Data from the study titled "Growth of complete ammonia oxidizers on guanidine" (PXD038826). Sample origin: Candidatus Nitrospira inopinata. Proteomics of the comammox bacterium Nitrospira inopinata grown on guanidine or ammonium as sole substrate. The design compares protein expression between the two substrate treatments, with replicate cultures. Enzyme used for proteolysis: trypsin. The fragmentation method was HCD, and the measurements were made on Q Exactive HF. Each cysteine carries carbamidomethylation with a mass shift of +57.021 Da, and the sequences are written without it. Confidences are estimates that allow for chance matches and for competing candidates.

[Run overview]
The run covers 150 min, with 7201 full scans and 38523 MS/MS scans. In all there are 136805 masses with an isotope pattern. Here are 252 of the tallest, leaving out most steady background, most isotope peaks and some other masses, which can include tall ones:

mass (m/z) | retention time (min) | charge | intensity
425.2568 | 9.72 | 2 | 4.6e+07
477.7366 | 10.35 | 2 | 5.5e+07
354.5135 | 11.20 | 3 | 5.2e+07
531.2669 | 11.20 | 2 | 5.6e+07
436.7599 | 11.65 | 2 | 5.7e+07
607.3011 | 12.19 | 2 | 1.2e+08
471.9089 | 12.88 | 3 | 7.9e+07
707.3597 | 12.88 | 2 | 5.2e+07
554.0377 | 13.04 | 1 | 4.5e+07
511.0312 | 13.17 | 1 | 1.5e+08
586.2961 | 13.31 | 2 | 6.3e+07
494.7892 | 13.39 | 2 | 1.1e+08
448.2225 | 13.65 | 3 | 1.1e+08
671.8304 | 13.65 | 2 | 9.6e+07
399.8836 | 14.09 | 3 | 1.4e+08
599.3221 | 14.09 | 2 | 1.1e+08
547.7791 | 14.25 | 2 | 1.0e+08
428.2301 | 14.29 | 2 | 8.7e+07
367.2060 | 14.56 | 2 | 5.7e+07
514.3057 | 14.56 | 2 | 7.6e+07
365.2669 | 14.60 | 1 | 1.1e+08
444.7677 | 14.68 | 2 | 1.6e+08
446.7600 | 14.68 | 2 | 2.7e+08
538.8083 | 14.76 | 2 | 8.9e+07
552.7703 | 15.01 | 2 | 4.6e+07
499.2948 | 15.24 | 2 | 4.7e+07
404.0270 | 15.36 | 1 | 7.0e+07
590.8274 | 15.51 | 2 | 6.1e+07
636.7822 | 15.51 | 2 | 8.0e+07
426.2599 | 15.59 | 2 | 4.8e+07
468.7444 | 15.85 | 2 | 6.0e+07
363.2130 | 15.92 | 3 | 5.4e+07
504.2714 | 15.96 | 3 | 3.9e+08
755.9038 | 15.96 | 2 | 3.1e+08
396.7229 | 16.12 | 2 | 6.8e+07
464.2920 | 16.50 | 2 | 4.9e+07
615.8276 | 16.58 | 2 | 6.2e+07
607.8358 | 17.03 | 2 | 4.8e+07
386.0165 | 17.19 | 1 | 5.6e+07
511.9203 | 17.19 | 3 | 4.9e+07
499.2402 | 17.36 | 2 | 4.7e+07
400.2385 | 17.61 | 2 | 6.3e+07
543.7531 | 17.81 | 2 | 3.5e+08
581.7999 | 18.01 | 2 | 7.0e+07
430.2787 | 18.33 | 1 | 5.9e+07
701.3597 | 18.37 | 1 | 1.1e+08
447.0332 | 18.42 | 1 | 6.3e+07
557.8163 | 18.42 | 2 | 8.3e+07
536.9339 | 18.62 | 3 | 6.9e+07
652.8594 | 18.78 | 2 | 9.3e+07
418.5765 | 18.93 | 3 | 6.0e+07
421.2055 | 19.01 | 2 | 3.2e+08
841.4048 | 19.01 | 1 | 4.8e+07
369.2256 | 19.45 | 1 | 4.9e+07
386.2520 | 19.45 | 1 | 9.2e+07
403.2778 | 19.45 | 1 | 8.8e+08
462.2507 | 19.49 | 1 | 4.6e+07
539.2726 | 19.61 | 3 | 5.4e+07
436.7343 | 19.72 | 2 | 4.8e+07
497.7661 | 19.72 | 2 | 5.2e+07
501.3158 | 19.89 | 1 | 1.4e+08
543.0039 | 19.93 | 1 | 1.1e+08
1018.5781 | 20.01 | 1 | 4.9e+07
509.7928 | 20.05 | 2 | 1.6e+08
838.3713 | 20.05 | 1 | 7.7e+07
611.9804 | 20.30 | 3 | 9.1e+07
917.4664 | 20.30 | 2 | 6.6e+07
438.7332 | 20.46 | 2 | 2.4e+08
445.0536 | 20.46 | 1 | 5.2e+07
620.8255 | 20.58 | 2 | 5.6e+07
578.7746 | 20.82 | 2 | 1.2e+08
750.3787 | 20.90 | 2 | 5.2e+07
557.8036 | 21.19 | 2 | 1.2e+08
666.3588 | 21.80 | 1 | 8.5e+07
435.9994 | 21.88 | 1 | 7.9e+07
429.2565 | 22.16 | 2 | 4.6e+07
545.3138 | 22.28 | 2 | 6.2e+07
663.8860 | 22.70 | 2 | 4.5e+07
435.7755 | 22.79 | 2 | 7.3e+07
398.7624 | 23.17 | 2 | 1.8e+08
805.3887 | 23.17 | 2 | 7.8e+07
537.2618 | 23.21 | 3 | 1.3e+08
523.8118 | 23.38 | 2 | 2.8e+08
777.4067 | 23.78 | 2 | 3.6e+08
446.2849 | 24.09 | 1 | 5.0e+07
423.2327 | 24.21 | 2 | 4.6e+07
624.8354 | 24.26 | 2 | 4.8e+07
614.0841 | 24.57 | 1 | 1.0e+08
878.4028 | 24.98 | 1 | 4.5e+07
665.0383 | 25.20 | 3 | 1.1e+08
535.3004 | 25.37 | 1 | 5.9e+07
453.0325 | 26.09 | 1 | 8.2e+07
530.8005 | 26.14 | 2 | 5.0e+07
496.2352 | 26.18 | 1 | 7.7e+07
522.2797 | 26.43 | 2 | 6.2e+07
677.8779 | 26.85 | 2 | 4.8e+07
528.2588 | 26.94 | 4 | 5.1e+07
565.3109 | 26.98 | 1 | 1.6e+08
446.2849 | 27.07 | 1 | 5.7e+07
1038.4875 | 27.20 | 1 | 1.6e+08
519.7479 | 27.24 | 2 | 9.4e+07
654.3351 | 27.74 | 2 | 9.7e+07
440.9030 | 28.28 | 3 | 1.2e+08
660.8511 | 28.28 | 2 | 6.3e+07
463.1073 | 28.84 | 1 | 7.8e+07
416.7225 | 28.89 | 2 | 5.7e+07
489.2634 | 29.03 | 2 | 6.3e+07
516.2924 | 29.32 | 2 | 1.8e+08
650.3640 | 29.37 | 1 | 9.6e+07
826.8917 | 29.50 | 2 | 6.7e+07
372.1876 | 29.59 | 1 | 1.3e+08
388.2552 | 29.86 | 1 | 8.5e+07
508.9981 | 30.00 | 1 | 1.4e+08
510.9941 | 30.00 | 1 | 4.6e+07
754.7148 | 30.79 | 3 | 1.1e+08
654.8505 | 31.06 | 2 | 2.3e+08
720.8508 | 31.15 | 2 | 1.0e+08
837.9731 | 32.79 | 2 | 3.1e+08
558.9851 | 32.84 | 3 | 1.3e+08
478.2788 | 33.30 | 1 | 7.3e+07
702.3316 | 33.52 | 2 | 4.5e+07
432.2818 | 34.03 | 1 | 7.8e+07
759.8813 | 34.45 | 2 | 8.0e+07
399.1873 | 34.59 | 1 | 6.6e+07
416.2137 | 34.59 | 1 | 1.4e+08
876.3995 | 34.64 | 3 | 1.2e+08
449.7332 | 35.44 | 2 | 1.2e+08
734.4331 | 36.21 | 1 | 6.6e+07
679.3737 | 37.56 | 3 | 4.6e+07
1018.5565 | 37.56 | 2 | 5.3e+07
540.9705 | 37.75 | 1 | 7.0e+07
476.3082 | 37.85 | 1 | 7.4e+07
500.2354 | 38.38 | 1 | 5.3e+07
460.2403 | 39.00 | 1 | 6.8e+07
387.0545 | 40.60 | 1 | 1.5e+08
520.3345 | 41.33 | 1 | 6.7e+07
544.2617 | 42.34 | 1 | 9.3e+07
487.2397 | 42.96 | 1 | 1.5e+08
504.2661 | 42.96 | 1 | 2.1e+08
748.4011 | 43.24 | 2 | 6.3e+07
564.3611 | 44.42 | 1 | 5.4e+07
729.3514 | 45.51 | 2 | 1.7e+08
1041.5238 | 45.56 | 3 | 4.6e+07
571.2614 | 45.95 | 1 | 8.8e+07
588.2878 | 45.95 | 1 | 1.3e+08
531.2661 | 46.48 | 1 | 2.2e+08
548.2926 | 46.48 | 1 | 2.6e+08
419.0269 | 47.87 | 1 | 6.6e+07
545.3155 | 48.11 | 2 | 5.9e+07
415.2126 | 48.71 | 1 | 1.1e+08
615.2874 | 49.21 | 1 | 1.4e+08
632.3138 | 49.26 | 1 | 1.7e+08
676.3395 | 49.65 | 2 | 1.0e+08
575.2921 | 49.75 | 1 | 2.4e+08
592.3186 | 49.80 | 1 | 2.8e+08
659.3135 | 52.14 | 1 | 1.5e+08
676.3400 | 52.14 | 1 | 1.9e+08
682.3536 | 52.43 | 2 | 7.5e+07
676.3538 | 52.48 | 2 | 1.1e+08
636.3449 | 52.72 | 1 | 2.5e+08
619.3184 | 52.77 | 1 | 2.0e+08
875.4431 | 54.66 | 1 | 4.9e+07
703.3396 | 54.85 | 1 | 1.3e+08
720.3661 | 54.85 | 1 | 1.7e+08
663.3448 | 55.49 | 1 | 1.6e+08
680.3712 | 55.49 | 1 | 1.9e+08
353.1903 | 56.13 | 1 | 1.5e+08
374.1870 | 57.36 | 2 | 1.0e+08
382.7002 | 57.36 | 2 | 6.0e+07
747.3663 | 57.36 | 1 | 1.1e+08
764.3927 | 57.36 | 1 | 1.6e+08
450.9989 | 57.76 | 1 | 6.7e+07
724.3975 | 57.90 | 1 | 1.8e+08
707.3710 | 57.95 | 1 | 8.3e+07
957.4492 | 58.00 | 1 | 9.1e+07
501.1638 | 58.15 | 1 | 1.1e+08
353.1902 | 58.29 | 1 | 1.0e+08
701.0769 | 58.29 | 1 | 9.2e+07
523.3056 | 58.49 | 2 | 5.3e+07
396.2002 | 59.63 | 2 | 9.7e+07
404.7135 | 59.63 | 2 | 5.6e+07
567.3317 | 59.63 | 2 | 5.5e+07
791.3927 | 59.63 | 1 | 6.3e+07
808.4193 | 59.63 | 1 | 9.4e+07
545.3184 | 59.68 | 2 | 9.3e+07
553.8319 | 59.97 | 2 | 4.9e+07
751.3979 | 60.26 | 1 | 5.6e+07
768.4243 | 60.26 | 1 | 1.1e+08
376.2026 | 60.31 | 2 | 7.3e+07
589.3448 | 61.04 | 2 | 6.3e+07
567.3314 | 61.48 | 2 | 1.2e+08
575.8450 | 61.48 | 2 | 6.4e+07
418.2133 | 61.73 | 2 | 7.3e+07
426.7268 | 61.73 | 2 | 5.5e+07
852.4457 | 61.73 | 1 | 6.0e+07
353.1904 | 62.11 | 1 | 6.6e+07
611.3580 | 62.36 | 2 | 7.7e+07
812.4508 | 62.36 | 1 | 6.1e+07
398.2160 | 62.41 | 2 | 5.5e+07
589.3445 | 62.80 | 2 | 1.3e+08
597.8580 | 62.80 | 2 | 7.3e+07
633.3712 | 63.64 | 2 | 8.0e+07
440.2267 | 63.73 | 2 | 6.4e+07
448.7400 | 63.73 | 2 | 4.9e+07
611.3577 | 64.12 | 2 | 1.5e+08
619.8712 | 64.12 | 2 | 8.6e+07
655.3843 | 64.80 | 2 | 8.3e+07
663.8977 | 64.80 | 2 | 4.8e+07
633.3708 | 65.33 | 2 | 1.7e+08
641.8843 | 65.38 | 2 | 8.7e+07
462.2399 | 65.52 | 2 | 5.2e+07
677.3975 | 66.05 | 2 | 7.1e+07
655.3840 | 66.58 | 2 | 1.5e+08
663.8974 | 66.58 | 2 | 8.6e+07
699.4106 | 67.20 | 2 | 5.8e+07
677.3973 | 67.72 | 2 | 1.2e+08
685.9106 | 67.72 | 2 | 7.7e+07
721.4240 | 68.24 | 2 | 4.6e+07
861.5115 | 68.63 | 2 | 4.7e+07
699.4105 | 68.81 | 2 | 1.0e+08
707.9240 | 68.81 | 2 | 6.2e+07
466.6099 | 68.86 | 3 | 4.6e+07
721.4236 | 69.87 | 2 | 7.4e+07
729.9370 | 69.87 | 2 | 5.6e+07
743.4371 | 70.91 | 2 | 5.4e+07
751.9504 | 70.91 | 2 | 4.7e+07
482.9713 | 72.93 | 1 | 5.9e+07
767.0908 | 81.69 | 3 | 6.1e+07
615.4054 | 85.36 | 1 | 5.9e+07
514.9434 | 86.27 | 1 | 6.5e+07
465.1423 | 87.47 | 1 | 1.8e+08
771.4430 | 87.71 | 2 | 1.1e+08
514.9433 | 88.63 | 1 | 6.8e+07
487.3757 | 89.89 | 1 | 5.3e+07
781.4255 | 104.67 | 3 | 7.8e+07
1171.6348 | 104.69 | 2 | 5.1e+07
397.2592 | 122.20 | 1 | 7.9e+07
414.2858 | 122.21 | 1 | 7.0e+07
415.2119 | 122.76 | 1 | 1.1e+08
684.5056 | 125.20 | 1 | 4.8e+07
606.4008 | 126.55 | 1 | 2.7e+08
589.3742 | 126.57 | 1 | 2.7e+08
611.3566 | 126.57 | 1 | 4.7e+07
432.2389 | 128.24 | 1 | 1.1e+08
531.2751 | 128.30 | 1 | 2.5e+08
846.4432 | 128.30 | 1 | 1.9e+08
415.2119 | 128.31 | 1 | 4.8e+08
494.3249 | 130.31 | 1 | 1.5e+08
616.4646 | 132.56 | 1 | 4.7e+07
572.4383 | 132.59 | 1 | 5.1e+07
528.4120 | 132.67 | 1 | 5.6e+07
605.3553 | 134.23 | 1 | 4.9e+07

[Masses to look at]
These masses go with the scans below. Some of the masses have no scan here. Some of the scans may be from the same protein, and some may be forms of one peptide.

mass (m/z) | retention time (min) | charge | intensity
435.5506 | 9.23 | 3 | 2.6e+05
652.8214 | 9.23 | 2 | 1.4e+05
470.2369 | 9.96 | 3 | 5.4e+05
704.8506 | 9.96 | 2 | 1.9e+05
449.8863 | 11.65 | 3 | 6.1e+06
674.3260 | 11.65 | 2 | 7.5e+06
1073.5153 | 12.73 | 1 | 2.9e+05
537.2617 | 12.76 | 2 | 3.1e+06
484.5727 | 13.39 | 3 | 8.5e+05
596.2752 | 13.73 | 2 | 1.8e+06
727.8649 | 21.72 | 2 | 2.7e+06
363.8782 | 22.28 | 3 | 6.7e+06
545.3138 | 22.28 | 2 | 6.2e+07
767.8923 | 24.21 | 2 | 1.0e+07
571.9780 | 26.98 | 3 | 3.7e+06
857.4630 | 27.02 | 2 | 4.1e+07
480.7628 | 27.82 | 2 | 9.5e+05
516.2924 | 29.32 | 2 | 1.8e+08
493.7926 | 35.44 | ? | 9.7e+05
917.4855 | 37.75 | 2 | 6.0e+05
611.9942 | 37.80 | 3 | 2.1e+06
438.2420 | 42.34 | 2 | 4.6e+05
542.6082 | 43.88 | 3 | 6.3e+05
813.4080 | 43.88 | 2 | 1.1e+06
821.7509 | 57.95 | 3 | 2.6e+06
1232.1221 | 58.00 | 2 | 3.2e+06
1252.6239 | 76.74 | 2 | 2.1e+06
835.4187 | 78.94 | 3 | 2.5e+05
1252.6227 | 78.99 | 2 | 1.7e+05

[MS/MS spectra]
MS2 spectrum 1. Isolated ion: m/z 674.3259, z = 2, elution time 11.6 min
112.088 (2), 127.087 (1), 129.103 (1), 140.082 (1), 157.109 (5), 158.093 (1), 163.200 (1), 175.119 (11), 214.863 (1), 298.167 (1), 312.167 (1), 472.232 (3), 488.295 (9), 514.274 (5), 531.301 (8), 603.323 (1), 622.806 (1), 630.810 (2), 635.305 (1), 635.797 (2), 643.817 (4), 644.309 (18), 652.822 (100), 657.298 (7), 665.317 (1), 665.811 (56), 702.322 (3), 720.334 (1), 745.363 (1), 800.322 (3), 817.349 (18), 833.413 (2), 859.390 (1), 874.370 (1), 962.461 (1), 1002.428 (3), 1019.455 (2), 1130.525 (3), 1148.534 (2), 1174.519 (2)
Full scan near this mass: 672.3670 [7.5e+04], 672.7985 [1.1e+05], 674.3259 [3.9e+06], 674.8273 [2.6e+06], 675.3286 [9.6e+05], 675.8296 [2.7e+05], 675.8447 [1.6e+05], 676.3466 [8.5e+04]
Possible identities:
#1 RWETEDGQK[Carbamyl]R (confidence 90%)
Identified fragments: 112.088 immonium R-17; 157.109 y1-18; 158.093 y1-17; 175.119 y1; 472.232 b3; 514.274 y4-17; 531.301 y4; 665.317 parent-18^2; 665.811 parent-17^2; 702.322 b5; 800.322 b6-17; 817.349 b6; 859.390 y7-17; 874.370 b7; 1002.428 b8; 1174.519 y9-17

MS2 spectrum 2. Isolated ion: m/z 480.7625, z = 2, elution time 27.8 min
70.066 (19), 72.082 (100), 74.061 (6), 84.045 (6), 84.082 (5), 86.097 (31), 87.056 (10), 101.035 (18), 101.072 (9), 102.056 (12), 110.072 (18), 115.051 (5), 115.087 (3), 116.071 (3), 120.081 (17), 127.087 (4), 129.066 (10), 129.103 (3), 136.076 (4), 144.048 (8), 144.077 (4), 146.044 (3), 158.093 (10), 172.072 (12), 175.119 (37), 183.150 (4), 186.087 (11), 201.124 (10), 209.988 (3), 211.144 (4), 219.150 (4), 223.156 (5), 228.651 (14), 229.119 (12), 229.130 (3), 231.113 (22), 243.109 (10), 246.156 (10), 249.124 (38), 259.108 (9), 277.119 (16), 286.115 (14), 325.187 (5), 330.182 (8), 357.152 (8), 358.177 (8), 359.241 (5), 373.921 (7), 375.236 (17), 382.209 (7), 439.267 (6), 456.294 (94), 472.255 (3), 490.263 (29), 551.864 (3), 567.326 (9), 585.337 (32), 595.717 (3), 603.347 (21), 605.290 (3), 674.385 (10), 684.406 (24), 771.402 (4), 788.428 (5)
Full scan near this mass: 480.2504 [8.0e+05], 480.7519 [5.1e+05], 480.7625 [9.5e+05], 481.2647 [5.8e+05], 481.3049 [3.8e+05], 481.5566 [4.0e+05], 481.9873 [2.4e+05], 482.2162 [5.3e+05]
Possible identities:
#1 EFVEPLAR (confidence 99%)
Identified fragments: 70.066 immonium P; 72.082 immonium V; 84.045 immonium E-18; 86.097 immonium L/I; 102.056 a1; 120.081 immonium F; 158.093 y1-17; 175.119 y1; 183.150 int. PL-28; 201.124 int. VE-28; 211.144 int. PL; 228.651 y4^2; 229.119 int. VE; 229.130 y2-17; 246.156 y2; 249.124 a2; 259.108 b2-18; 277.119 b2; 358.177 b3-18; 359.241 y3; 439.267 y4-17; 456.294 y4; 567.326 y5-18; 585.337 y5; 684.406 y6

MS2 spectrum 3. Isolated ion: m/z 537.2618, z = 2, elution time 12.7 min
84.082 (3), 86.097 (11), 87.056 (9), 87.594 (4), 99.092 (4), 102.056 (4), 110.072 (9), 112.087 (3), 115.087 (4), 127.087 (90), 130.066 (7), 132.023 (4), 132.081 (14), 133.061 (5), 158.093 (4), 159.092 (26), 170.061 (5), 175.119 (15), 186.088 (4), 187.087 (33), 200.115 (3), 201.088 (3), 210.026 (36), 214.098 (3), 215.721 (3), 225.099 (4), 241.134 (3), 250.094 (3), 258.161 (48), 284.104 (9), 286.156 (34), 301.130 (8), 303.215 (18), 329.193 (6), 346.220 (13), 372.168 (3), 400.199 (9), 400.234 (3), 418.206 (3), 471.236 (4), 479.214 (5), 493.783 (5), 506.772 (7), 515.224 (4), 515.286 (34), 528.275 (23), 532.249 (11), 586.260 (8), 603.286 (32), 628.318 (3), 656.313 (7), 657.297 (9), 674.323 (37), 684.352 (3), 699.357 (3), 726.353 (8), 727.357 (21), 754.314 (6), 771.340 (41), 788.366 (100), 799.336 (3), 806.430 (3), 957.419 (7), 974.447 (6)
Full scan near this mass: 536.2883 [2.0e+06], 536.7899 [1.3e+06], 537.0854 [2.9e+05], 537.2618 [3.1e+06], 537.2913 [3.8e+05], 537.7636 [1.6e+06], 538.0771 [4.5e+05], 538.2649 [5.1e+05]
Possible identities:
#1 VWNAANREN (confidence 99%)
Identified fragments: 87.056 immonium N; 102.056 immonium E; 112.087 immonium R-17; 133.061 y1; 158.093 int. NA-28; 159.092 immonium W; 186.088 int. NA; 258.161 a2; 286.156 b2; 301.130 int. WN; 372.168 int. WNA; 400.199 b3; 418.206 y3; 471.236 b4; 479.214 y8-17^2; 515.224 y4-17; 532.249 y4; 586.260 y5-17; 603.286 y5; 628.318 a6; 656.313 b6; 657.297 y6-17; 674.323 y6; 771.340 y7-17; 788.366 y7; 957.419 y8-17; 974.447 y8

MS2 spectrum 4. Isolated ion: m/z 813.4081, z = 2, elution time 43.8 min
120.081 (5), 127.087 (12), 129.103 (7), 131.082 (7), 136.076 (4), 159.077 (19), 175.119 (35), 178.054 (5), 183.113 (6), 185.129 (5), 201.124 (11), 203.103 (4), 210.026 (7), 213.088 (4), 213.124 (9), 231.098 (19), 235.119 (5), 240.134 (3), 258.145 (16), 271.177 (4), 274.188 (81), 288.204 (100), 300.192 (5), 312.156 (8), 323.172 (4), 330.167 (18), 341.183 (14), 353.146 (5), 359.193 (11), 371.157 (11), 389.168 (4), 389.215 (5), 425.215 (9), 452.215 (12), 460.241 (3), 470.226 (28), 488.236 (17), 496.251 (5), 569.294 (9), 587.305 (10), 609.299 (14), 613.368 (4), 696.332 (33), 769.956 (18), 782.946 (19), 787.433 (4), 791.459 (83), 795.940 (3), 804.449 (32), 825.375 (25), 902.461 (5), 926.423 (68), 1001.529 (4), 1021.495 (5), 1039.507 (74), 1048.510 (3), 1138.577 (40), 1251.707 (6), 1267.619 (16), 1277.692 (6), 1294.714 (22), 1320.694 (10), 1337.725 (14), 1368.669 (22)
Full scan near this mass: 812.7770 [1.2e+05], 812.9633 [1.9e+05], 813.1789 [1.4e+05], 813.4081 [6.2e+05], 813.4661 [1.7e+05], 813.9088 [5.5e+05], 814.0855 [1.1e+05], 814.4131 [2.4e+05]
Possible identities:
#1 SAVTEVLTESGYDVR (confidence 99%)
Identified fragments: 131.082 a2; 136.076 immonium Y; 159.077 b2; 175.119 y1; 183.113 int. VT-18; 201.124 int. VT; 203.103 int. TE-28; 213.088 int. TE-18; 231.098 int. TE; 240.134 b3-18; 258.145 b3; 274.188 y2; 312.156 int. VTE-18; 330.167 int. VTE; 341.183 b4-18; 359.193 b4; 389.215 y3; 460.241 a5; 470.226 b5-18; 488.236 b5; 569.294 b6-18; 587.305 b6; 609.299 y5; 696.332 y6; 825.375 y7; 926.423 y8; 1021.495 y9-18; 1039.507 y9; 1138.577 y10; 1267.619 y11; 1368.669 y12

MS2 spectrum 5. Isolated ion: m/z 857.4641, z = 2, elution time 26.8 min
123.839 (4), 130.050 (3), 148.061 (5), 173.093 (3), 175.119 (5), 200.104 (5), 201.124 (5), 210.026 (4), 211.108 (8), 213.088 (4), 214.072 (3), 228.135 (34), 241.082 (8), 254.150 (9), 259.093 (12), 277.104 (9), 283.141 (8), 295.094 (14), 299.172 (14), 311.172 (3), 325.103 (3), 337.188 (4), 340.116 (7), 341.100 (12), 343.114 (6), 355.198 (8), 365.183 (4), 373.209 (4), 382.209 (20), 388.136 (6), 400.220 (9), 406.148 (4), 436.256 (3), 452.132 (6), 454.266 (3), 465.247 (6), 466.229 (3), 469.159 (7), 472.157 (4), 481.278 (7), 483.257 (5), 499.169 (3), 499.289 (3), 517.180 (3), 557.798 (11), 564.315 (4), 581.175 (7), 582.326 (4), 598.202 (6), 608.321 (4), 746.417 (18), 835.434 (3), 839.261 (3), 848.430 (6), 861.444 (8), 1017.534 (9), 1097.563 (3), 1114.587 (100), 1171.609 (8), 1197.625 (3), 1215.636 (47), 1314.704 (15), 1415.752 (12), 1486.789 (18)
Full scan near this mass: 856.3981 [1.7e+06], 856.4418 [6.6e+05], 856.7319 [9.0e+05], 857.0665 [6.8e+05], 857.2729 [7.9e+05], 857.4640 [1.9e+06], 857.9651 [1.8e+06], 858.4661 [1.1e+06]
Possible identities:
#1 VQATVTPGVDQTTQLR (confidence 99%)
Identified fragments: 173.093 int. AT; 175.119 y1; 200.104 int. QA; 201.124 int. TV; 211.108 b2-17; 228.135 b2; 254.150 int. PGV; 299.172 b3; 355.198 int. VTPG; 373.209 int. ATVT; 382.209 b4-18; 400.220 b4; 481.278 b5-18; 499.289 b5; 557.798 y10^2; 582.326 b6-18; 608.321 y11^2; 746.417 y6; 861.444 y7; 1017.534 y9; 1097.563 y10-17; 1114.587 y10; 1197.625 b12; 1215.636 y11; 1314.704 y12; 1415.752 y13; 1486.789 y14

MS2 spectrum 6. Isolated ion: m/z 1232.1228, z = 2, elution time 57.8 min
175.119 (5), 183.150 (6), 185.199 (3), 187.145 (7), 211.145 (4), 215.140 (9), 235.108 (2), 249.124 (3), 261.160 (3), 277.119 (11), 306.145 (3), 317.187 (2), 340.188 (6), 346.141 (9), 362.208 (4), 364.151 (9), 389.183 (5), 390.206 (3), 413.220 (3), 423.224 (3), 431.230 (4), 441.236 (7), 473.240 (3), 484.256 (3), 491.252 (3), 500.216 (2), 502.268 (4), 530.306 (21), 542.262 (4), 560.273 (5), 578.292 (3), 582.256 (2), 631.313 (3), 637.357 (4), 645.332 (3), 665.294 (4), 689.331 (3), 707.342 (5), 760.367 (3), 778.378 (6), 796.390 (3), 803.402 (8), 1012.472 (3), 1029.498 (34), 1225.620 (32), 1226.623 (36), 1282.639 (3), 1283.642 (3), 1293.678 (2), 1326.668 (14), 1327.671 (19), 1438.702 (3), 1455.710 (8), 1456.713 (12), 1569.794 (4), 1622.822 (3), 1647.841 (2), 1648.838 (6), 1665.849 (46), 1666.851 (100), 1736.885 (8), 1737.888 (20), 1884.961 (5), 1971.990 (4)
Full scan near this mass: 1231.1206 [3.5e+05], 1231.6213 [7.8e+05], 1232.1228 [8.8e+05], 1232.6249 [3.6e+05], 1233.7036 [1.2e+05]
Possible identities:
#1 TIFESFAPIETPVPESADNQLR as its M+2 isotope (confidence 99%)
Identified fragments: 175.119 y1; 183.150 int. PI-28; 187.145 a2; 211.145 int. PI; 215.140 b2; 235.108 int. SF; 249.124 int. FE-28; 261.160 int. IF; 277.119 int. FE; 306.145 int. SFA; 340.188 int. PIE; 346.141 int. FES-18; 362.208 b3; 364.151 int. FES; 390.206 int. IFE; 423.224 int. PVPE; 441.236 int. PIET; 473.240 b4-18; 491.252 b4; 530.306 y4; 560.273 b5-18; 637.357 int. PIETPV; 645.332 y5; 707.342 b6-18; 778.378 b7-18; 796.390 b7; 803.402 y7; 1012.472 y9-17; 1029.498 y9; 1225.620 y11; 1226.623 y11 iso1; 1326.668 y12; 1327.671 y12 iso1; 1455.710 y13; 1456.713 y13 iso1; 1647.841 y15-18; 1648.838 y15-18 iso1; 1665.849 y15; 1666.851 y15 iso1; 1736.885 y16; 1737.888 y16 iso1

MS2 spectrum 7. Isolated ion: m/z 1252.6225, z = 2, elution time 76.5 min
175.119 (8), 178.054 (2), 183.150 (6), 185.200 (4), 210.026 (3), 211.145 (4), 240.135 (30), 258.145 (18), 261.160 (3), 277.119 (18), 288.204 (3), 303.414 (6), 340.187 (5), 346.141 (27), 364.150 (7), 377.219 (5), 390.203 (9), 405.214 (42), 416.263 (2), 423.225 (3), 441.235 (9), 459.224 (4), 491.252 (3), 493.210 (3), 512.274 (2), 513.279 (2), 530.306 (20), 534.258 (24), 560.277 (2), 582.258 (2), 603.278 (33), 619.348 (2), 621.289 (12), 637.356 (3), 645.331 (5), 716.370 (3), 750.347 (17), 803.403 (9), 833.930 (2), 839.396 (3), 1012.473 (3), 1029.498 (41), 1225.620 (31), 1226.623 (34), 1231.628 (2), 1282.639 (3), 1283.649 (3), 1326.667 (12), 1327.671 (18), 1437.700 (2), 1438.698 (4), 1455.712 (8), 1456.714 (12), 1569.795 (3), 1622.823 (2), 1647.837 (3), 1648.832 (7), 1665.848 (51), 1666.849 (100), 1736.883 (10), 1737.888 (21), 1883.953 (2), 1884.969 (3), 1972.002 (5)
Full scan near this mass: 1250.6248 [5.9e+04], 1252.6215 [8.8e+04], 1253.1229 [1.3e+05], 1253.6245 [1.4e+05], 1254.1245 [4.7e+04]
Possible identities:
#1 [Carbamyl]-TIFESFAPIETPVPESADNQLR (confidence 90%)
Identified fragments: 175.119 y1; 183.150 int. PI-28; 211.145 int. PI; 240.135 b2-18; 258.145 b2; 261.160 int. IF; 277.119 int. FE; 288.204 y2; 340.187 int. PIE; 346.141 int. FES-18; 364.150 int. FES; 377.219 a3; 390.203 int. IFE; 405.214 b3; 416.263 y3; 423.225 int. PVPE; 441.235 int. PIET; 513.279 y4-17; 530.306 y4; 534.258 b4; 603.278 b5-18; 621.289 b5; 637.356 int. PIETPV; 645.331 y5; 716.370 y6; 750.347 b6-18; 803.403 y7; 839.396 b7; 1012.473 y9-17; 1029.498 y9; 1225.620 y11; 1226.623 y11 iso1; 1326.667 y12; 1327.671 y12 iso1; 1437.700 y13-18; 1455.712 y13; 1456.714 y13 iso1; 1647.837 y15-18; 1648.832 y15-17; 1665.848 y15; 1666.849 y15 iso1; 1736.883 y16; 1883.953 y17; 1884.969 y17 iso1

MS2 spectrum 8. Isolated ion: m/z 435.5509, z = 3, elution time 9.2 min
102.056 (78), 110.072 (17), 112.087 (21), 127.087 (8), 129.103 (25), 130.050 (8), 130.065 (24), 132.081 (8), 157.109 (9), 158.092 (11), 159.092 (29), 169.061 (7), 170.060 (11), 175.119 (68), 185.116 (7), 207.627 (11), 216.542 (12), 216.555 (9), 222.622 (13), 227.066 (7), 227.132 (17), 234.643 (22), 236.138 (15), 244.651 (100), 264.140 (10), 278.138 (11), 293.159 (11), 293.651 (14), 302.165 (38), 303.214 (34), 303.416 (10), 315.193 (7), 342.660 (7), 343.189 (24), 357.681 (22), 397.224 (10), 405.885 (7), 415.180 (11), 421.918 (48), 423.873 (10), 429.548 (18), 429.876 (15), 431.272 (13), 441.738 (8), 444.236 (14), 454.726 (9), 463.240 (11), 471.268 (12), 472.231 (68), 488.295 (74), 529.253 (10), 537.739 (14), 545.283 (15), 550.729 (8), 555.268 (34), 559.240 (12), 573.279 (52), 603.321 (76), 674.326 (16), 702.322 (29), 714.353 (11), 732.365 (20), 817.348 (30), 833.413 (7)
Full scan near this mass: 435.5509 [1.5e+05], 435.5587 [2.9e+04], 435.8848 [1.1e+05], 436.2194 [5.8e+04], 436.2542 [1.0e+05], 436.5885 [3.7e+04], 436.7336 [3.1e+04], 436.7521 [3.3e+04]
Compared with scan 1, this peptide measures about 43.01 Da lighter. Recurring here: scan 1's b3, b5, b6 and y1. Shifted by that mass: that scan's y4 to 488.295.
Possible identities:
#1 RWETEDGQKR (confidence 99%)
Identified fragments: 102.056 immonium E; 112.087 immonium R-17; 157.109 y1-18; 158.092 y1-17; 159.092 immonium W; 175.119 y1; 207.627 y3-17^2; 236.138 y4-17^2; 244.651 y4^2; 278.138 b4-18^2; 293.159 y5-18^2; 293.651 y5-17^2; 302.165 y5^2; 303.214 y2; 315.193 a2; 342.660 b5-18^2; 343.189 b2; 357.681 y6-18^2; 429.548 parent-18^3; 429.876 parent-17^3; 431.272 y3; 444.236 a3; 471.268 y4-17; 472.231 b3; 488.295 y4; 545.283 a4; 555.268 b4-18; 573.279 b4; 603.321 y5; 674.326 a5; 702.322 b5; 714.353 y6-18; 732.365 y6; 817.348 b6; 833.413 y7

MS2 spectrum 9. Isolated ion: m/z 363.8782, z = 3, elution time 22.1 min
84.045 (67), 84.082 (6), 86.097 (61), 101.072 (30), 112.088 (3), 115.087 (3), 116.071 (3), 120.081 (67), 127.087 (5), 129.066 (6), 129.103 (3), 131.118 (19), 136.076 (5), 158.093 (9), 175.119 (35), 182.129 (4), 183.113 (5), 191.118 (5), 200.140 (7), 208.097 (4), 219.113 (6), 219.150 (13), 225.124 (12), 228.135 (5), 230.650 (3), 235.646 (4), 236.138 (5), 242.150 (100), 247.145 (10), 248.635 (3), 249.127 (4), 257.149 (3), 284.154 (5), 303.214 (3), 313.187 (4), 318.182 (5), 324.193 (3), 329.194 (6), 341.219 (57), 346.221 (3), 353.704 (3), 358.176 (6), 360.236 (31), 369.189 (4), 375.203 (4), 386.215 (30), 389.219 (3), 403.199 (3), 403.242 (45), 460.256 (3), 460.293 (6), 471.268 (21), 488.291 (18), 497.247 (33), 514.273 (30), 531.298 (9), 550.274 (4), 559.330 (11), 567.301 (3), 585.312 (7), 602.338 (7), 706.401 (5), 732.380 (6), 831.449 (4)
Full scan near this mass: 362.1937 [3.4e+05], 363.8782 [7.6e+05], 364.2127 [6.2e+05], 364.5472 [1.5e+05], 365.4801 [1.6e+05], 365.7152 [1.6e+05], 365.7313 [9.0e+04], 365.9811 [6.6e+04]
Possible identities:
#1 LQVFAQGK[Carbamyl]R (confidence 90%)
Identified fragments: 84.045 immonium Q-17; 86.097 immonium L/I; 101.072 immonium Q; 112.088 immonium R-17; 120.081 immonium F; 158.093 y1-17; 175.119 y1; 191.118 int. FA-28; 200.140 int. QV-28; 219.113 int. FA; 219.150 int. VF-28; 225.124 b2-17; 228.135 int. QV; 242.150 b2; 247.145 int. VF; 318.182 int. VFA; 324.193 b3-17; 329.194 y2-17; 341.219 b3; 346.221 y2; 375.203 y6^2; 386.215 y3-17; 403.242 y3; 460.293 a4; 488.291 b4; 514.273 y4-17; 531.298 y4; 559.330 b5; 585.312 y5-17; 602.338 y5; 732.380 y6-17; 831.449 y7-17

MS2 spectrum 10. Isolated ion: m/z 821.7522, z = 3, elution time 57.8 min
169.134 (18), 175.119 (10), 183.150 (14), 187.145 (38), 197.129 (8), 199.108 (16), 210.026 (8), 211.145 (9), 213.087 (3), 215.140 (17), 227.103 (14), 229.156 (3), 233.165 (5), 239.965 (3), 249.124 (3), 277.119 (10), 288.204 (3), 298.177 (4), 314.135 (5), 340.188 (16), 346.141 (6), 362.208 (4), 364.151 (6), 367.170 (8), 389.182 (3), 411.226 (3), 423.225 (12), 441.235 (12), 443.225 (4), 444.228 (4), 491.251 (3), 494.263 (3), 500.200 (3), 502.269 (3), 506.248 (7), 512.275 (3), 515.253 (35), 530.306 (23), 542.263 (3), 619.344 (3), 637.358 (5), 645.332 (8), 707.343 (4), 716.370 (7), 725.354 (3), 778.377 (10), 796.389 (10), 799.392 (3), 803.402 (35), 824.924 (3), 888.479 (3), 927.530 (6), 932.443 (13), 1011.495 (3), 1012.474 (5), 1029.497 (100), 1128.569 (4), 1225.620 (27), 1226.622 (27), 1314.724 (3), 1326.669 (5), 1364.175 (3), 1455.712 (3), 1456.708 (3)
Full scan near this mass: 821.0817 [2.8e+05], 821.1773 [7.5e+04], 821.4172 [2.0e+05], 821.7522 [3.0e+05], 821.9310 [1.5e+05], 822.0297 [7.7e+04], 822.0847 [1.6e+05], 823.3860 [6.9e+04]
Possible identities:
#1 TIFESFAPIETPVPESADNQLR as its M+2 isotope (confidence 99%)
Identified fragments: 175.119 y1; 183.150 int. PI-28; 187.145 a2; 197.129 b2-18; 199.108 int. TP; 211.145 int. PI; 215.140 b2; 227.103 int. PE; 249.124 int. FE-28; 277.119 int. FE; 288.204 y2; 298.177 int. TPV; 314.135 int. PES; 340.188 int. PIE; 346.141 int. FES-18; 362.208 b3; 364.151 int. FES; 411.226 int. APIE; 423.225 int. PVPE; 441.235 int. PIET; 491.251 b4; 500.200 int. PESAD; 506.248 y9-18^2; 515.253 y9^2; 530.306 y4; 637.358 int. PIETPV; 645.332 y5; 707.343 b6-18; 716.370 y6; 725.354 b6; 778.377 b7-18; 796.389 b7; 803.402 y7; 932.443 y8; 1011.495 y9-18; 1012.474 y9-17; 1029.497 y9; 1128.569 y10; 1225.620 y11; 1226.622 y11 iso1; 1326.669 y12; 1455.712 y13; 1456.708 y13 iso1

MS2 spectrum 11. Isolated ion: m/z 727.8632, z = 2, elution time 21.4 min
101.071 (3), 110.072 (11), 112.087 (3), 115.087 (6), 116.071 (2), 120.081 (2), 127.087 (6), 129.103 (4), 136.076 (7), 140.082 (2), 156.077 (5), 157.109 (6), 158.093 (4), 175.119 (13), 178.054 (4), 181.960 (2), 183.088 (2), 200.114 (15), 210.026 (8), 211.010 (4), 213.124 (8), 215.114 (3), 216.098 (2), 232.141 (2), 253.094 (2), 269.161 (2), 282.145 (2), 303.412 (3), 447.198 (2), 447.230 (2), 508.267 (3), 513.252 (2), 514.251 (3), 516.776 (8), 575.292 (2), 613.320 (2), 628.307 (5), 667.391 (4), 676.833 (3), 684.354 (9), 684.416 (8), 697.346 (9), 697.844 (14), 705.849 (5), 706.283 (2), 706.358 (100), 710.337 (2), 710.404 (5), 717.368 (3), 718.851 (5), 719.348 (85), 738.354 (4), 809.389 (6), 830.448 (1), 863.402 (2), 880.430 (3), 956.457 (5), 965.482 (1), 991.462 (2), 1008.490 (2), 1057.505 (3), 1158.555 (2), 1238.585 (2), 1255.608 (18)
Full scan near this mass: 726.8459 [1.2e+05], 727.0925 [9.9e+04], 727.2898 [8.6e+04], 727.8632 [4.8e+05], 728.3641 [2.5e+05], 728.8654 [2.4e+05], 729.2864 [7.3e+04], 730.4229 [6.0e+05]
Possible identities:
#1 [Carbamyl]-RPTTFAYQSQGR (confidence 85%)
Identified fragments: 101.071 immonium Q; 112.087 immonium R-17; 120.081 immonium F; 136.076 immonium Y; 157.109 y1-18; 158.093 y1-17; 175.119 y1; 200.114 b1; 215.114 y2-17; 216.098 int. QS; 232.141 y2; 447.230 y4; 575.292 y5; 628.307 y11^2; 717.368 b6; 718.851 parent-18^2; 719.348 parent-17^2; 738.354 y6; 809.389 y7; 863.402 b7-17; 880.430 b7; 956.457 y8; 991.462 b8-17; 1008.490 b8; 1057.505 y9; 1158.555 y10; 1238.585 y11-17; 1255.608 y11

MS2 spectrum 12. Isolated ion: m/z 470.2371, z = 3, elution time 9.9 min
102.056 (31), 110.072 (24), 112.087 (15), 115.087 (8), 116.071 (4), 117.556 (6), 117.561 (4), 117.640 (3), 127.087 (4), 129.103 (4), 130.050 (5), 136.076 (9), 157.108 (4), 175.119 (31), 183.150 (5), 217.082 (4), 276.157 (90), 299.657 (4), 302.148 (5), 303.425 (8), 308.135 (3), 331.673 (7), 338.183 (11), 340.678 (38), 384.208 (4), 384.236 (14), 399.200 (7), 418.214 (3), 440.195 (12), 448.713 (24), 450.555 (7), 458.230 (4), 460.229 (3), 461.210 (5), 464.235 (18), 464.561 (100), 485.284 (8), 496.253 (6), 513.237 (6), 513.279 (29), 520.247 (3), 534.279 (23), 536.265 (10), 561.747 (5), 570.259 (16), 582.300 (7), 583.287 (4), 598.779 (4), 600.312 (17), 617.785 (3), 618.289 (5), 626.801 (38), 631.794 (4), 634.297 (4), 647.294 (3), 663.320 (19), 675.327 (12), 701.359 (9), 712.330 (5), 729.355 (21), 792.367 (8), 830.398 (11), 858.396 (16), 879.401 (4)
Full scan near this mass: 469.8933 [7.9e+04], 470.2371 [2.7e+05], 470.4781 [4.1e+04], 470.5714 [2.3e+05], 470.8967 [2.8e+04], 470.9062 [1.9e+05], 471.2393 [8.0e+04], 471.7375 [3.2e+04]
Possible identities:
#1 RLNESEEGRYR (confidence 99%)
Identified fragments: 102.056 immonium E; 112.087 immonium R-17; 127.087 b2-17^2; 136.076 immonium Y; 157.108 y1-18; 175.119 y1; 217.082 int. ES; 276.157 y4^2; 331.673 y5-18^2; 338.183 y2; 340.678 y5^2; 384.236 b3; 448.713 y7^2; 464.235 parent-18^3; 464.561 parent-17^3; 485.284 a4; 496.253 b4-17; 513.237 y8^2; 513.279 b4; 534.279 y4-17; 536.265 b9^2; 561.747 y9-17^2; 570.259 y9^2; 582.300 b5-18; 583.287 b5-17; 600.312 b5; 618.289 y10-17^2; 626.801 y10^2; 663.320 y5-17; 701.359 a6; 712.330 b6-17; 729.355 b6; 792.367 y6-17; 830.398 a7; 858.396 b7; 879.401 y7-17

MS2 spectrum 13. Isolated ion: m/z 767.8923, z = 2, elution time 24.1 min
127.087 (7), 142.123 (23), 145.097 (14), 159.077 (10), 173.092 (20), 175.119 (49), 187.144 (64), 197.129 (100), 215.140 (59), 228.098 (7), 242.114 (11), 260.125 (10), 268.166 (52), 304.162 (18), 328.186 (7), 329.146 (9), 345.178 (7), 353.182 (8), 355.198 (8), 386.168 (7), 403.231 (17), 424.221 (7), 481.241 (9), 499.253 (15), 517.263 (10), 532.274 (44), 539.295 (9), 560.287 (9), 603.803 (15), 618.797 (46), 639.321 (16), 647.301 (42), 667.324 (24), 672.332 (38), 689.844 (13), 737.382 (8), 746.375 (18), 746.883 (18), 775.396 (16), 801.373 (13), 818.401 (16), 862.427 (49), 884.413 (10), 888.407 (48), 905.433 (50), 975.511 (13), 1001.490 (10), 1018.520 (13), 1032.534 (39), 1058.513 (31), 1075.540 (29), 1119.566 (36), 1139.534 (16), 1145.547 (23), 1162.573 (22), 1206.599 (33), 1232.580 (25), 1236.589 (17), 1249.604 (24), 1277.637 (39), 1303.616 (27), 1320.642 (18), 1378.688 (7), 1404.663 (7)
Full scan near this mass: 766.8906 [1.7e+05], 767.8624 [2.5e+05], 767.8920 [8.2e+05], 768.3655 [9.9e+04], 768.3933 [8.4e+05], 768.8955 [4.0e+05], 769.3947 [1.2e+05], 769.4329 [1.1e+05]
Possible identities:
#1 TAISSGPGFQWIDR (confidence 90%)
Identified fragments: 145.097 a2; 173.092 b2; 175.119 y1; 242.114 int. SGP; 268.166 b3-18; 329.146 int. SSGP; 345.178 int. ISSG; 355.198 b4-18; 403.231 y3; 499.253 b6-18; 517.263 b6; 818.401 b9; 1001.490 y8-17; 1018.520 y8; 1058.513 y9-17; 1075.540 y9; 1145.547 y10-17; 1162.573 y10; 1232.580 y11-17; 1249.604 y11

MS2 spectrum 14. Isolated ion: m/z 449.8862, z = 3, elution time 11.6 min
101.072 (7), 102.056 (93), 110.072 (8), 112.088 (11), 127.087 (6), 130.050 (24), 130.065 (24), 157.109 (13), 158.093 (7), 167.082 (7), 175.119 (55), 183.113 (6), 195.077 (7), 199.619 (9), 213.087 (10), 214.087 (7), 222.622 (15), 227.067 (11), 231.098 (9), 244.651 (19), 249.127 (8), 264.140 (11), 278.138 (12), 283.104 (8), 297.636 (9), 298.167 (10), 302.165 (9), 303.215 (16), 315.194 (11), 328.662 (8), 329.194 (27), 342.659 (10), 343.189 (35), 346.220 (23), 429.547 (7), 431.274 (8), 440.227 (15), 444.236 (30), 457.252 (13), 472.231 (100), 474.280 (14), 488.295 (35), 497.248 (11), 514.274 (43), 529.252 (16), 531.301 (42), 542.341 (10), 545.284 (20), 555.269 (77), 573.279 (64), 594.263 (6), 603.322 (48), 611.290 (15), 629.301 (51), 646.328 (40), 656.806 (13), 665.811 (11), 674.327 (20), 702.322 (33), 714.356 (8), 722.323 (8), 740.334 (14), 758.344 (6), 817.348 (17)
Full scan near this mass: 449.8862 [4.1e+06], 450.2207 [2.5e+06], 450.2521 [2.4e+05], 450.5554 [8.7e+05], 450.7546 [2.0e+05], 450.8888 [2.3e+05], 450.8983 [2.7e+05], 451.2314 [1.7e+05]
The same neutral mass as scan 1, in a different charge state and at about the same time. The peaks in common include scan 1's b3, b5, b6, y1 and y4.
Possible identities:
#1 RWETEDGQK[Carbamyl]R (confidence 90%)
Identified fragments: 101.072 immonium Q; 102.056 immonium E; 112.088 immonium R-17; 157.109 y1-18; 158.093 y1-17; 175.119 y1; 213.087 int. ET-18; 231.098 int. ET; 278.138 b4-18^2; 315.194 a2; 329.194 y2-17; 342.659 b5-18^2; 343.189 b2; 346.220 y2; 444.236 a3; 457.252 y3-17; 472.231 b3; 474.280 y3; 514.274 y4-17; 531.301 y4; 545.284 a4; 555.269 b4-18; 573.279 b4; 629.301 y5-17; 646.328 y5; 674.327 parent^2; 702.322 b5; 758.344 y6-17; 817.348 b6

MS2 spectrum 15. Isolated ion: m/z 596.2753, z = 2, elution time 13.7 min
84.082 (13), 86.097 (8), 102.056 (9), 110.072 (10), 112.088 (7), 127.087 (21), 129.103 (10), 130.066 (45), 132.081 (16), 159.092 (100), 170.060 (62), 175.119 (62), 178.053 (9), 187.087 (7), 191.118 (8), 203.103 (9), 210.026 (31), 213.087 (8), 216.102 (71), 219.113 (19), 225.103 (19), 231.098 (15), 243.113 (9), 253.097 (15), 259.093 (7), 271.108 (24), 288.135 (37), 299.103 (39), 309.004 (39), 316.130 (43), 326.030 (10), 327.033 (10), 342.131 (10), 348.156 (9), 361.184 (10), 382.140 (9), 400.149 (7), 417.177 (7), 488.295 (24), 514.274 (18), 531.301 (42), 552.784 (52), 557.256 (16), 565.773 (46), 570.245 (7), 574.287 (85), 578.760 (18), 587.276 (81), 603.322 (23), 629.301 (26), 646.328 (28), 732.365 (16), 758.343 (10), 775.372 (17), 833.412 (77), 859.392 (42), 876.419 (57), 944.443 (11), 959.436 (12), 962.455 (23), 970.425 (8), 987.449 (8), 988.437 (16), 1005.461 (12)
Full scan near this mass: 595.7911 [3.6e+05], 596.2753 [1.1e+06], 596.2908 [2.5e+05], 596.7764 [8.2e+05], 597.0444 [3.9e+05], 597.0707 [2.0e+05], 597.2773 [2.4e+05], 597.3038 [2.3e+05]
Relative to scan 14, this peptide measures about 156.10 Da lighter. Recurring here: that scan's y1, y4 and y5. Moved by the same mass: that scan's b3 to 316.130 (b2 here), b4 to 417.177 (b3 here).
Possible identities:
#1 WETEDGQK[Carbamyl]R (confidence 80%)
Identified fragments: 102.056 immonium E; 112.088 immonium R-17; 159.092 immonium W; 175.119 y1; 288.135 a2; 316.130 b2; 417.177 b3; 514.274 y4-17; 531.301 y4; 629.301 y5-17; 646.328 y5; 758.343 y6-17; 775.372 y6; 859.392 y7-17; 876.419 y7; 987.449 y8-18; 988.437 y8-17; 1005.461 y8

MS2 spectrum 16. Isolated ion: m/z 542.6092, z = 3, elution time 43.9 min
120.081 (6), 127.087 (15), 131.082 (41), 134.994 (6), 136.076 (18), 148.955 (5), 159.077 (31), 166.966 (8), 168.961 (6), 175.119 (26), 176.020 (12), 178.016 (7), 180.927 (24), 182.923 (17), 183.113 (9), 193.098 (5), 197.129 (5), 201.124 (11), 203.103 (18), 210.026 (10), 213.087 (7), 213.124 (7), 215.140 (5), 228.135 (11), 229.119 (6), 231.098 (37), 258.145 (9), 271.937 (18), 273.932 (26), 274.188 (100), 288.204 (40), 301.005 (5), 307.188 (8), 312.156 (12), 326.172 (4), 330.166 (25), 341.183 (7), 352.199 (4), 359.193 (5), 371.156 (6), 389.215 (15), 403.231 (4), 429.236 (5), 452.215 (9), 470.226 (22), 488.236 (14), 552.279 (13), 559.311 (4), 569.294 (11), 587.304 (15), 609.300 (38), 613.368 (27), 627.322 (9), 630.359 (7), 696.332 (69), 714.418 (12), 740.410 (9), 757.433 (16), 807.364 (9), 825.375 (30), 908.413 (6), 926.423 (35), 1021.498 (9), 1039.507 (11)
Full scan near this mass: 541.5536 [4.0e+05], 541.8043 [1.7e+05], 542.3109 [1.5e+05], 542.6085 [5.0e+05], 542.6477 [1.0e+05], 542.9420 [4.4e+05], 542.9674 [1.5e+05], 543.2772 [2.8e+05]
Same neutral mass as scan 4, in a different charge state and at about the same time. Shared peaks include that scan's y1, y2, y3, y5, y6, y7, y8 and y9.
Possible identities:
#1 SAVTEVLTESGYDVR (confidence 99%)
Identified fragments: 131.082 a2; 136.076 immonium Y; 159.077 b2; 175.119 y1; 183.113 int. VT-18; 197.129 int. LT-18; 201.124 int. VT; 203.103 int. TE-28; 213.087 int. TE-18; 215.140 int. LT; 229.119 int. EV; 231.098 int. TE; 258.145 b3; 274.188 y2; 312.156 int. VTE-18; 330.166 int. VTE; 341.183 b4-18; 359.193 b4; 389.215 y3; 429.236 int. VTEV; 470.226 b5-18; 488.236 b5; 552.279 y4; 559.311 a6; 569.294 b6-18; 587.304 b6; 609.300 y5; 696.332 y6; 807.364 y7-18; 825.375 y7; 908.413 y8-18; 926.423 y8; 1021.498 y9-18; 1039.507 y9

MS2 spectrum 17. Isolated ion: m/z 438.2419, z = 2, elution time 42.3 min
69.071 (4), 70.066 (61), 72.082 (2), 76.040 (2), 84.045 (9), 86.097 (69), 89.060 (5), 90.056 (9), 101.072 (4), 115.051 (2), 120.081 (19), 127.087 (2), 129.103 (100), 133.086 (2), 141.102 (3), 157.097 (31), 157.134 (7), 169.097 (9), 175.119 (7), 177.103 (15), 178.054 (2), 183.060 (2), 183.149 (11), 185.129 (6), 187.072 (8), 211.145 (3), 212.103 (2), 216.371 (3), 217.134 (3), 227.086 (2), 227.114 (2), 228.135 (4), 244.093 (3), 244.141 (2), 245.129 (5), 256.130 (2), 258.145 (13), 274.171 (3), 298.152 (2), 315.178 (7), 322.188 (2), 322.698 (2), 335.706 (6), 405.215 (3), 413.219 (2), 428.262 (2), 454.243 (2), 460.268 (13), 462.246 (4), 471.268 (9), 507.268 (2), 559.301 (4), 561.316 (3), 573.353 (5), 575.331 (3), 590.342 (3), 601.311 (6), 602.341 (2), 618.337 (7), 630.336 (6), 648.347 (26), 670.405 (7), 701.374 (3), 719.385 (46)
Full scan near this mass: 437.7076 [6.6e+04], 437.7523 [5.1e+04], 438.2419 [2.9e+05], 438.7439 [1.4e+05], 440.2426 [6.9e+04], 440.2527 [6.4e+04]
Possible identities:
#1 VGTGMIAAR (confidence 15%)
#2 KEGAMLAR (confidence 10%)
More than one sequence is compatible with the scan.
Identified fragments for the leading candidate: 72.082 immonium V; 86.097 immonium L/I; 129.103 a2; 157.097 b2; 157.134 int. IA-28; 175.119 y1; 185.129 int. IA; 258.145 b3; 559.301 b6; 561.316 y5; 601.311 y6-17; 618.337 y6; 630.336 b7; 701.374 b8; 719.385 y7

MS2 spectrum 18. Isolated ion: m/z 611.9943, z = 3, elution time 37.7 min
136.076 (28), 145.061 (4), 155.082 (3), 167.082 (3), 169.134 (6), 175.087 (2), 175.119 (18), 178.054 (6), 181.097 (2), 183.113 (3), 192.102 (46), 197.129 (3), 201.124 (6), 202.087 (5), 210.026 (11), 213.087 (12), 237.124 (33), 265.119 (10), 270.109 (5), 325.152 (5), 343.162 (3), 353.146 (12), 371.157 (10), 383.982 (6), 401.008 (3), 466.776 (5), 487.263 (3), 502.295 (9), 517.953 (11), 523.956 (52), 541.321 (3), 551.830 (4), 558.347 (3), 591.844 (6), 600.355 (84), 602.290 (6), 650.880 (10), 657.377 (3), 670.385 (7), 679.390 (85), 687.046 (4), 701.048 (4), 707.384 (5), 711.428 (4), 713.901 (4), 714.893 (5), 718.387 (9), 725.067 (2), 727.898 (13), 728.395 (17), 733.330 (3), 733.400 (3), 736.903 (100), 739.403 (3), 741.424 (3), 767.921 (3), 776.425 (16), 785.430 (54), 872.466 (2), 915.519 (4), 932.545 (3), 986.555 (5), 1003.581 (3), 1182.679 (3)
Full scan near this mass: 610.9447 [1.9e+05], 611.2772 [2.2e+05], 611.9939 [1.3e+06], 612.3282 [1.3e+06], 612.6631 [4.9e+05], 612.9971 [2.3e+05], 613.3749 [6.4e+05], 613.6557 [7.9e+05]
Possible identities:
#1 YTPN[Deamidated]GTPVAGFGLAVGRR (confidence 90%)
Identified fragments: 136.076 immonium Y; 169.134 int. PV-28; 175.119 y1; 197.129 int. PV; 213.087 int. PN[Deamidated]; 237.124 a2; 265.119 b2; 270.109 int. PN[Deamidated]G; 371.157 int. TPN[Deamidated]G; 466.776 y9^2; 502.295 y10^2; 523.956 y16^3; 541.321 y5-17; 551.830 y11^2; 558.347 y5; 591.844 y12-17^2; 600.355 y12^2; 650.880 y13^2; 670.385 y14-18^2; 679.390 y14^2; 711.428 y7-17; 727.898 y15-18^2; 728.395 y15-17^2; 736.903 y15^2; 776.425 y16-18^2; 785.430 y16^2; 915.519 y9-17; 932.545 y9; 986.555 y10-17; 1003.581 y10; 1182.679 y12-17

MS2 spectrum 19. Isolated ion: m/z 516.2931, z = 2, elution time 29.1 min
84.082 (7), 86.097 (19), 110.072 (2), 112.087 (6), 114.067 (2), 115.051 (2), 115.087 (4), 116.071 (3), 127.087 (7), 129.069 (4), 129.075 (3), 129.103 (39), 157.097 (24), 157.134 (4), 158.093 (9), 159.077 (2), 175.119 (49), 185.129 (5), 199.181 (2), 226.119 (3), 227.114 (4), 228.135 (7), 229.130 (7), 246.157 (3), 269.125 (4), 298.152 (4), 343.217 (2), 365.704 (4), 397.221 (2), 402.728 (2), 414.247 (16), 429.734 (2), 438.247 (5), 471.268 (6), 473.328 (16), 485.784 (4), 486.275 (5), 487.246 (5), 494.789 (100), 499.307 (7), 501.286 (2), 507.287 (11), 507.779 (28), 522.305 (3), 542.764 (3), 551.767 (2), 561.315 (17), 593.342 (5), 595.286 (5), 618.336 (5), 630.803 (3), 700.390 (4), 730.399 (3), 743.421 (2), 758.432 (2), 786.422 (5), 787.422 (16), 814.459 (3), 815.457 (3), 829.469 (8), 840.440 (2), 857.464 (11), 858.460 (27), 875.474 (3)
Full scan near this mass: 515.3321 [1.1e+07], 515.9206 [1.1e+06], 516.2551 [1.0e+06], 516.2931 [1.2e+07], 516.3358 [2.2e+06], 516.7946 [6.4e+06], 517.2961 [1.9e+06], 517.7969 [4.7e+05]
Possible identities:
#1 RVGTGMIAAR (confidence 45%)
Identified fragments: 86.097 immonium L/I; 112.087 immonium R-17; 158.093 y1-17; 175.119 y1; 229.130 y2-17; 246.157 y2; 397.221 b4-17; 414.247 b4; 429.734 y9-17^2; 438.247 y9^2; 471.268 b5; 507.287 parent-18^2; 507.779 parent-17^2; 561.315 y5; 618.336 y6; 758.432 a8; 786.422 b8; 829.469 a9; 840.440 b9-17; 857.464 b9; 858.460 y9-17; 875.474 y9

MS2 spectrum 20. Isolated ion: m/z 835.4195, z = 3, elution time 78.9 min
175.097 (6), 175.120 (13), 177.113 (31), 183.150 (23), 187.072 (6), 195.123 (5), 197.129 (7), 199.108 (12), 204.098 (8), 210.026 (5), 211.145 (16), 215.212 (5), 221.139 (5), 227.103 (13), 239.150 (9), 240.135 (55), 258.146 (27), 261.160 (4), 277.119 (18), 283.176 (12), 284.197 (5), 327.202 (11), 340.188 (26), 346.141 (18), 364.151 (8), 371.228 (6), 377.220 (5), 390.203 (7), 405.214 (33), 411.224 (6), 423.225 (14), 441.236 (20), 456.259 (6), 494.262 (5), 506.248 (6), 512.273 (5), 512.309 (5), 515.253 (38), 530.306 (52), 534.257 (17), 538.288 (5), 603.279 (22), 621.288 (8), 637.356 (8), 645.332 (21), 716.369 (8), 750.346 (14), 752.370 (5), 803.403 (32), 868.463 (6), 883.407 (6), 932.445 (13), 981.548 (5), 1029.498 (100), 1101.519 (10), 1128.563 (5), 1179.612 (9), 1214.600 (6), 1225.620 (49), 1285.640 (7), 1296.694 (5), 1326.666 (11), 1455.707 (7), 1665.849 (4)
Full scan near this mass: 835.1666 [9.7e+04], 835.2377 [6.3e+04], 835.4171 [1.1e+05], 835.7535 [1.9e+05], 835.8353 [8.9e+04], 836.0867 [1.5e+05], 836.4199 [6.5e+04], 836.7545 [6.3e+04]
The same neutral mass as scan 7, in a different charge state, but 2 min later. Recurring here: scan 7's y5, y6, y7, y9, y11, y12, y13 and y15.
Possible identities:
#1 [Carbamyl]-TIFESFAPIETPVPESADNQLR (confidence 90%)
Identified fragments: 175.120 y1; 183.150 int. PI-28; 187.072 int. AD; 197.129 int. PV; 199.108 int. TP; 211.145 int. PI; 227.103 int. PE; 240.135 b2-18; 258.146 b2; 261.160 int. IF; 277.119 int. FE; 340.188 int. PIE; 346.141 int. FES-18; 364.151 int. FES; 377.220 a3; 390.203 int. IFE; 405.214 b3; 411.224 int. APIE; 423.225 int. PVPE; 441.236 int. PIET; 506.248 y9-18^2; 515.253 y9^2; 530.306 y4; 534.257 b4; 538.288 int. PIETP; 603.279 b5-18; 621.288 b5; 637.356 int. PIETPV; 645.332 y5; 716.369 y6; 750.346 b6-18; 803.403 y7; 932.445 y8; 1029.498 y9; 1128.563 y10; 1225.620 y11; 1326.666 y12; 1455.707 y13; 1665.849 y15

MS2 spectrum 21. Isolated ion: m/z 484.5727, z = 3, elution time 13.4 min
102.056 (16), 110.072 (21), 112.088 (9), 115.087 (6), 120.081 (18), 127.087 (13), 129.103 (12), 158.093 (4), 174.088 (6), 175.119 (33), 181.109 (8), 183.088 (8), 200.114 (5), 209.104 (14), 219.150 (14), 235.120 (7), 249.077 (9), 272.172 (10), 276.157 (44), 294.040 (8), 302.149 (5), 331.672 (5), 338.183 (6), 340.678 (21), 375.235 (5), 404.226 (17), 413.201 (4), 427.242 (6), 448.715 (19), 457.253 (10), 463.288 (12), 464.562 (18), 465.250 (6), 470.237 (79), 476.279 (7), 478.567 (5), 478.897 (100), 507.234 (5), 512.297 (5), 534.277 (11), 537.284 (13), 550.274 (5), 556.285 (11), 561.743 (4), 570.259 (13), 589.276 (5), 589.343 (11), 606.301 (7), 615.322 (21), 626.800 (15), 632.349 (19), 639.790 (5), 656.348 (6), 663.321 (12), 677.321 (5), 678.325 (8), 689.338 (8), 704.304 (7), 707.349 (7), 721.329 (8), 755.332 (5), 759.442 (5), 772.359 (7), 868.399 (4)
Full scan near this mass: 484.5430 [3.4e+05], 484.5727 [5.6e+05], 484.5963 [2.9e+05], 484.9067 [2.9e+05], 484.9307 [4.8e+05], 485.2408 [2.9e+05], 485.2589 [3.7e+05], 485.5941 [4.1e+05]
Against scan 12, the neutral mass is about 43.01 Da heavier. Recurring here: that scan's y1, y2, y4^2, y5^2, y7^2, y9^2 and y10^2. Shifted by that mass: that scan's b3 to 427.242, b4 to 556.285, b6 to 772.359.
Possible identities:
#1 [Carbamyl]-RLNESEEGRYR (confidence 80%)
Identified fragments: 102.056 immonium E; 112.088 immonium R-17; 158.093 y1-17; 175.119 y1; 200.114 b1; 276.157 y4^2; 331.672 y5-18^2; 338.183 y2; 340.678 y5^2; 427.242 b3; 448.715 y7^2; 478.567 parent-18^3; 478.897 parent-17^3; 534.277 y4-17; 556.285 b4; 561.743 y9-17^2; 570.259 y9^2; 626.800 y10^2; 663.321 y5-17; 755.332 b6-17; 772.359 b6

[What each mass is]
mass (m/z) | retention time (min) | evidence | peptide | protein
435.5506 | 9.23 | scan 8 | RWETEDGQKR | ssb
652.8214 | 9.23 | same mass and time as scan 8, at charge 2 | RWETEDGQKR | ssb
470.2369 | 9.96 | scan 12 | RLNESEEGRYR | hemH
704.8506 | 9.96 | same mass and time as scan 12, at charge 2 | RLNESEEGRYR | hemH
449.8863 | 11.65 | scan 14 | RWETEDGQK[Carbamyl]R | ssb
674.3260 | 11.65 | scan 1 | RWETEDGQK[Carbamyl]R | ssb
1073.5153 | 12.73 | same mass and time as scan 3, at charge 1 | VWNAANREN | kdsA
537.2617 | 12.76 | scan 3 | VWNAANREN | kdsA
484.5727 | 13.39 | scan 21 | [Carbamyl]-RLNESEEGRYR (uncertain) | hemH, if the peptide is right
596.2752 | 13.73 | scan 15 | WETEDGQK[Carbamyl]R (uncertain) | ssb, if the peptide is right
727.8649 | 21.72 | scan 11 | [Carbamyl]-RPTTFAYQSQGR | hemH
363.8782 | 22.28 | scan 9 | LQVFAQGK[Carbamyl]R | Uncharacterized protein (A0A0S4KXT7)
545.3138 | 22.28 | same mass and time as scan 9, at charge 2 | LQVFAQGK[Carbamyl]R | Uncharacterized protein (A0A0S4KXT7)
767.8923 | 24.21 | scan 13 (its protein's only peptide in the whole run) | TAISSGPGFQWIDR | DUF481 domain-containing protein (A0A0S4L289) (rests on one peptide)
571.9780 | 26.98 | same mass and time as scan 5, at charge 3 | VQATVTPGVDQTTQLR | Uncharacterized protein (A0A0S4KXT7)
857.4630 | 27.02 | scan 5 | VQATVTPGVDQTTQLR | Uncharacterized protein (A0A0S4KXT7)
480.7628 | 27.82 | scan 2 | EFVEPLAR | kdsA
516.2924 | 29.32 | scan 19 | RVGTGMIAAR (only a guess) | Putative BioH protein (A0A0S4KQG0), if the peptide is right
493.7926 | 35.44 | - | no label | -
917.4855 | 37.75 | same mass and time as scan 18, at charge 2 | YTPN[Deamidated]GTPVAGFGLAVGRR | ssb
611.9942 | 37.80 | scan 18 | YTPN[Deamidated]GTPVAGFGLAVGRR | ssb
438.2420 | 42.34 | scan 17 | VGTGMIAAR (only a guess) | Putative BioH protein (A0A0S4KQG0), if the peptide is right
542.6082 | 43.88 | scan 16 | SAVTEVLTESGYDVR | Uncharacterized protein (A0A0S4KXT7)
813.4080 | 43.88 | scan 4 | SAVTEVLTESGYDVR | Uncharacterized protein (A0A0S4KXT7)
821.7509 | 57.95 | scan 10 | TIFESFAPIETPVPESADNQLR as its M+2 isotope | Uncharacterized protein (A0A0S4KXT7)
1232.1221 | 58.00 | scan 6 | TIFESFAPIETPVPESADNQLR as its M+2 isotope | Uncharacterized protein (A0A0S4KXT7)
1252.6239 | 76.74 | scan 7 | [Carbamyl]-TIFESFAPIETPVPESADNQLR | Uncharacterized protein (A0A0S4KXT7)
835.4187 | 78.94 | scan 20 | [Carbamyl]-TIFESFAPIETPVPESADNQLR | Uncharacterized protein (A0A0S4KXT7)
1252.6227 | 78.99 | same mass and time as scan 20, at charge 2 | [Carbamyl]-TIFESFAPIETPVPESADNQLR | Uncharacterized protein (A0A0S4KXT7)

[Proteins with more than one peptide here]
- Scans 1, 8, 14 and 18: 2 peptides of Single-stranded DNA-binding protein (ssb, A0A0S4KPH7, Candidatus Nitrospira). These scans cover residues 21-38 and 84-93 of its 133 residues. Scan 15 may belong here too.
- Scans 2 and 3: 2 peptides of 2-dehydro-3-deoxyphosphooctonate aldolase (kdsA, A0A0S4KWS8, Candidatus Nitrospira). These scans cover residues 216-223 and 267-275 of its 275 residues.
- Scans 4, 5, 6, 7, 9, 10, 16 and 20: 4 peptides of Uncharacterized protein (NITINOP_3201, A0A0S4KXT7, Candidatus Nitrospira). These scans cover residues 43-57 and 90-136 of its 158 residues.
- Scans 11 and 12: 2 peptides of Ferrochelatase (hemH, A0A0S4KXE1, Candidatus Nitrospira). These scans cover residues 72-82 and 216-227 of its 316 residues. Scan 21 may belong here too.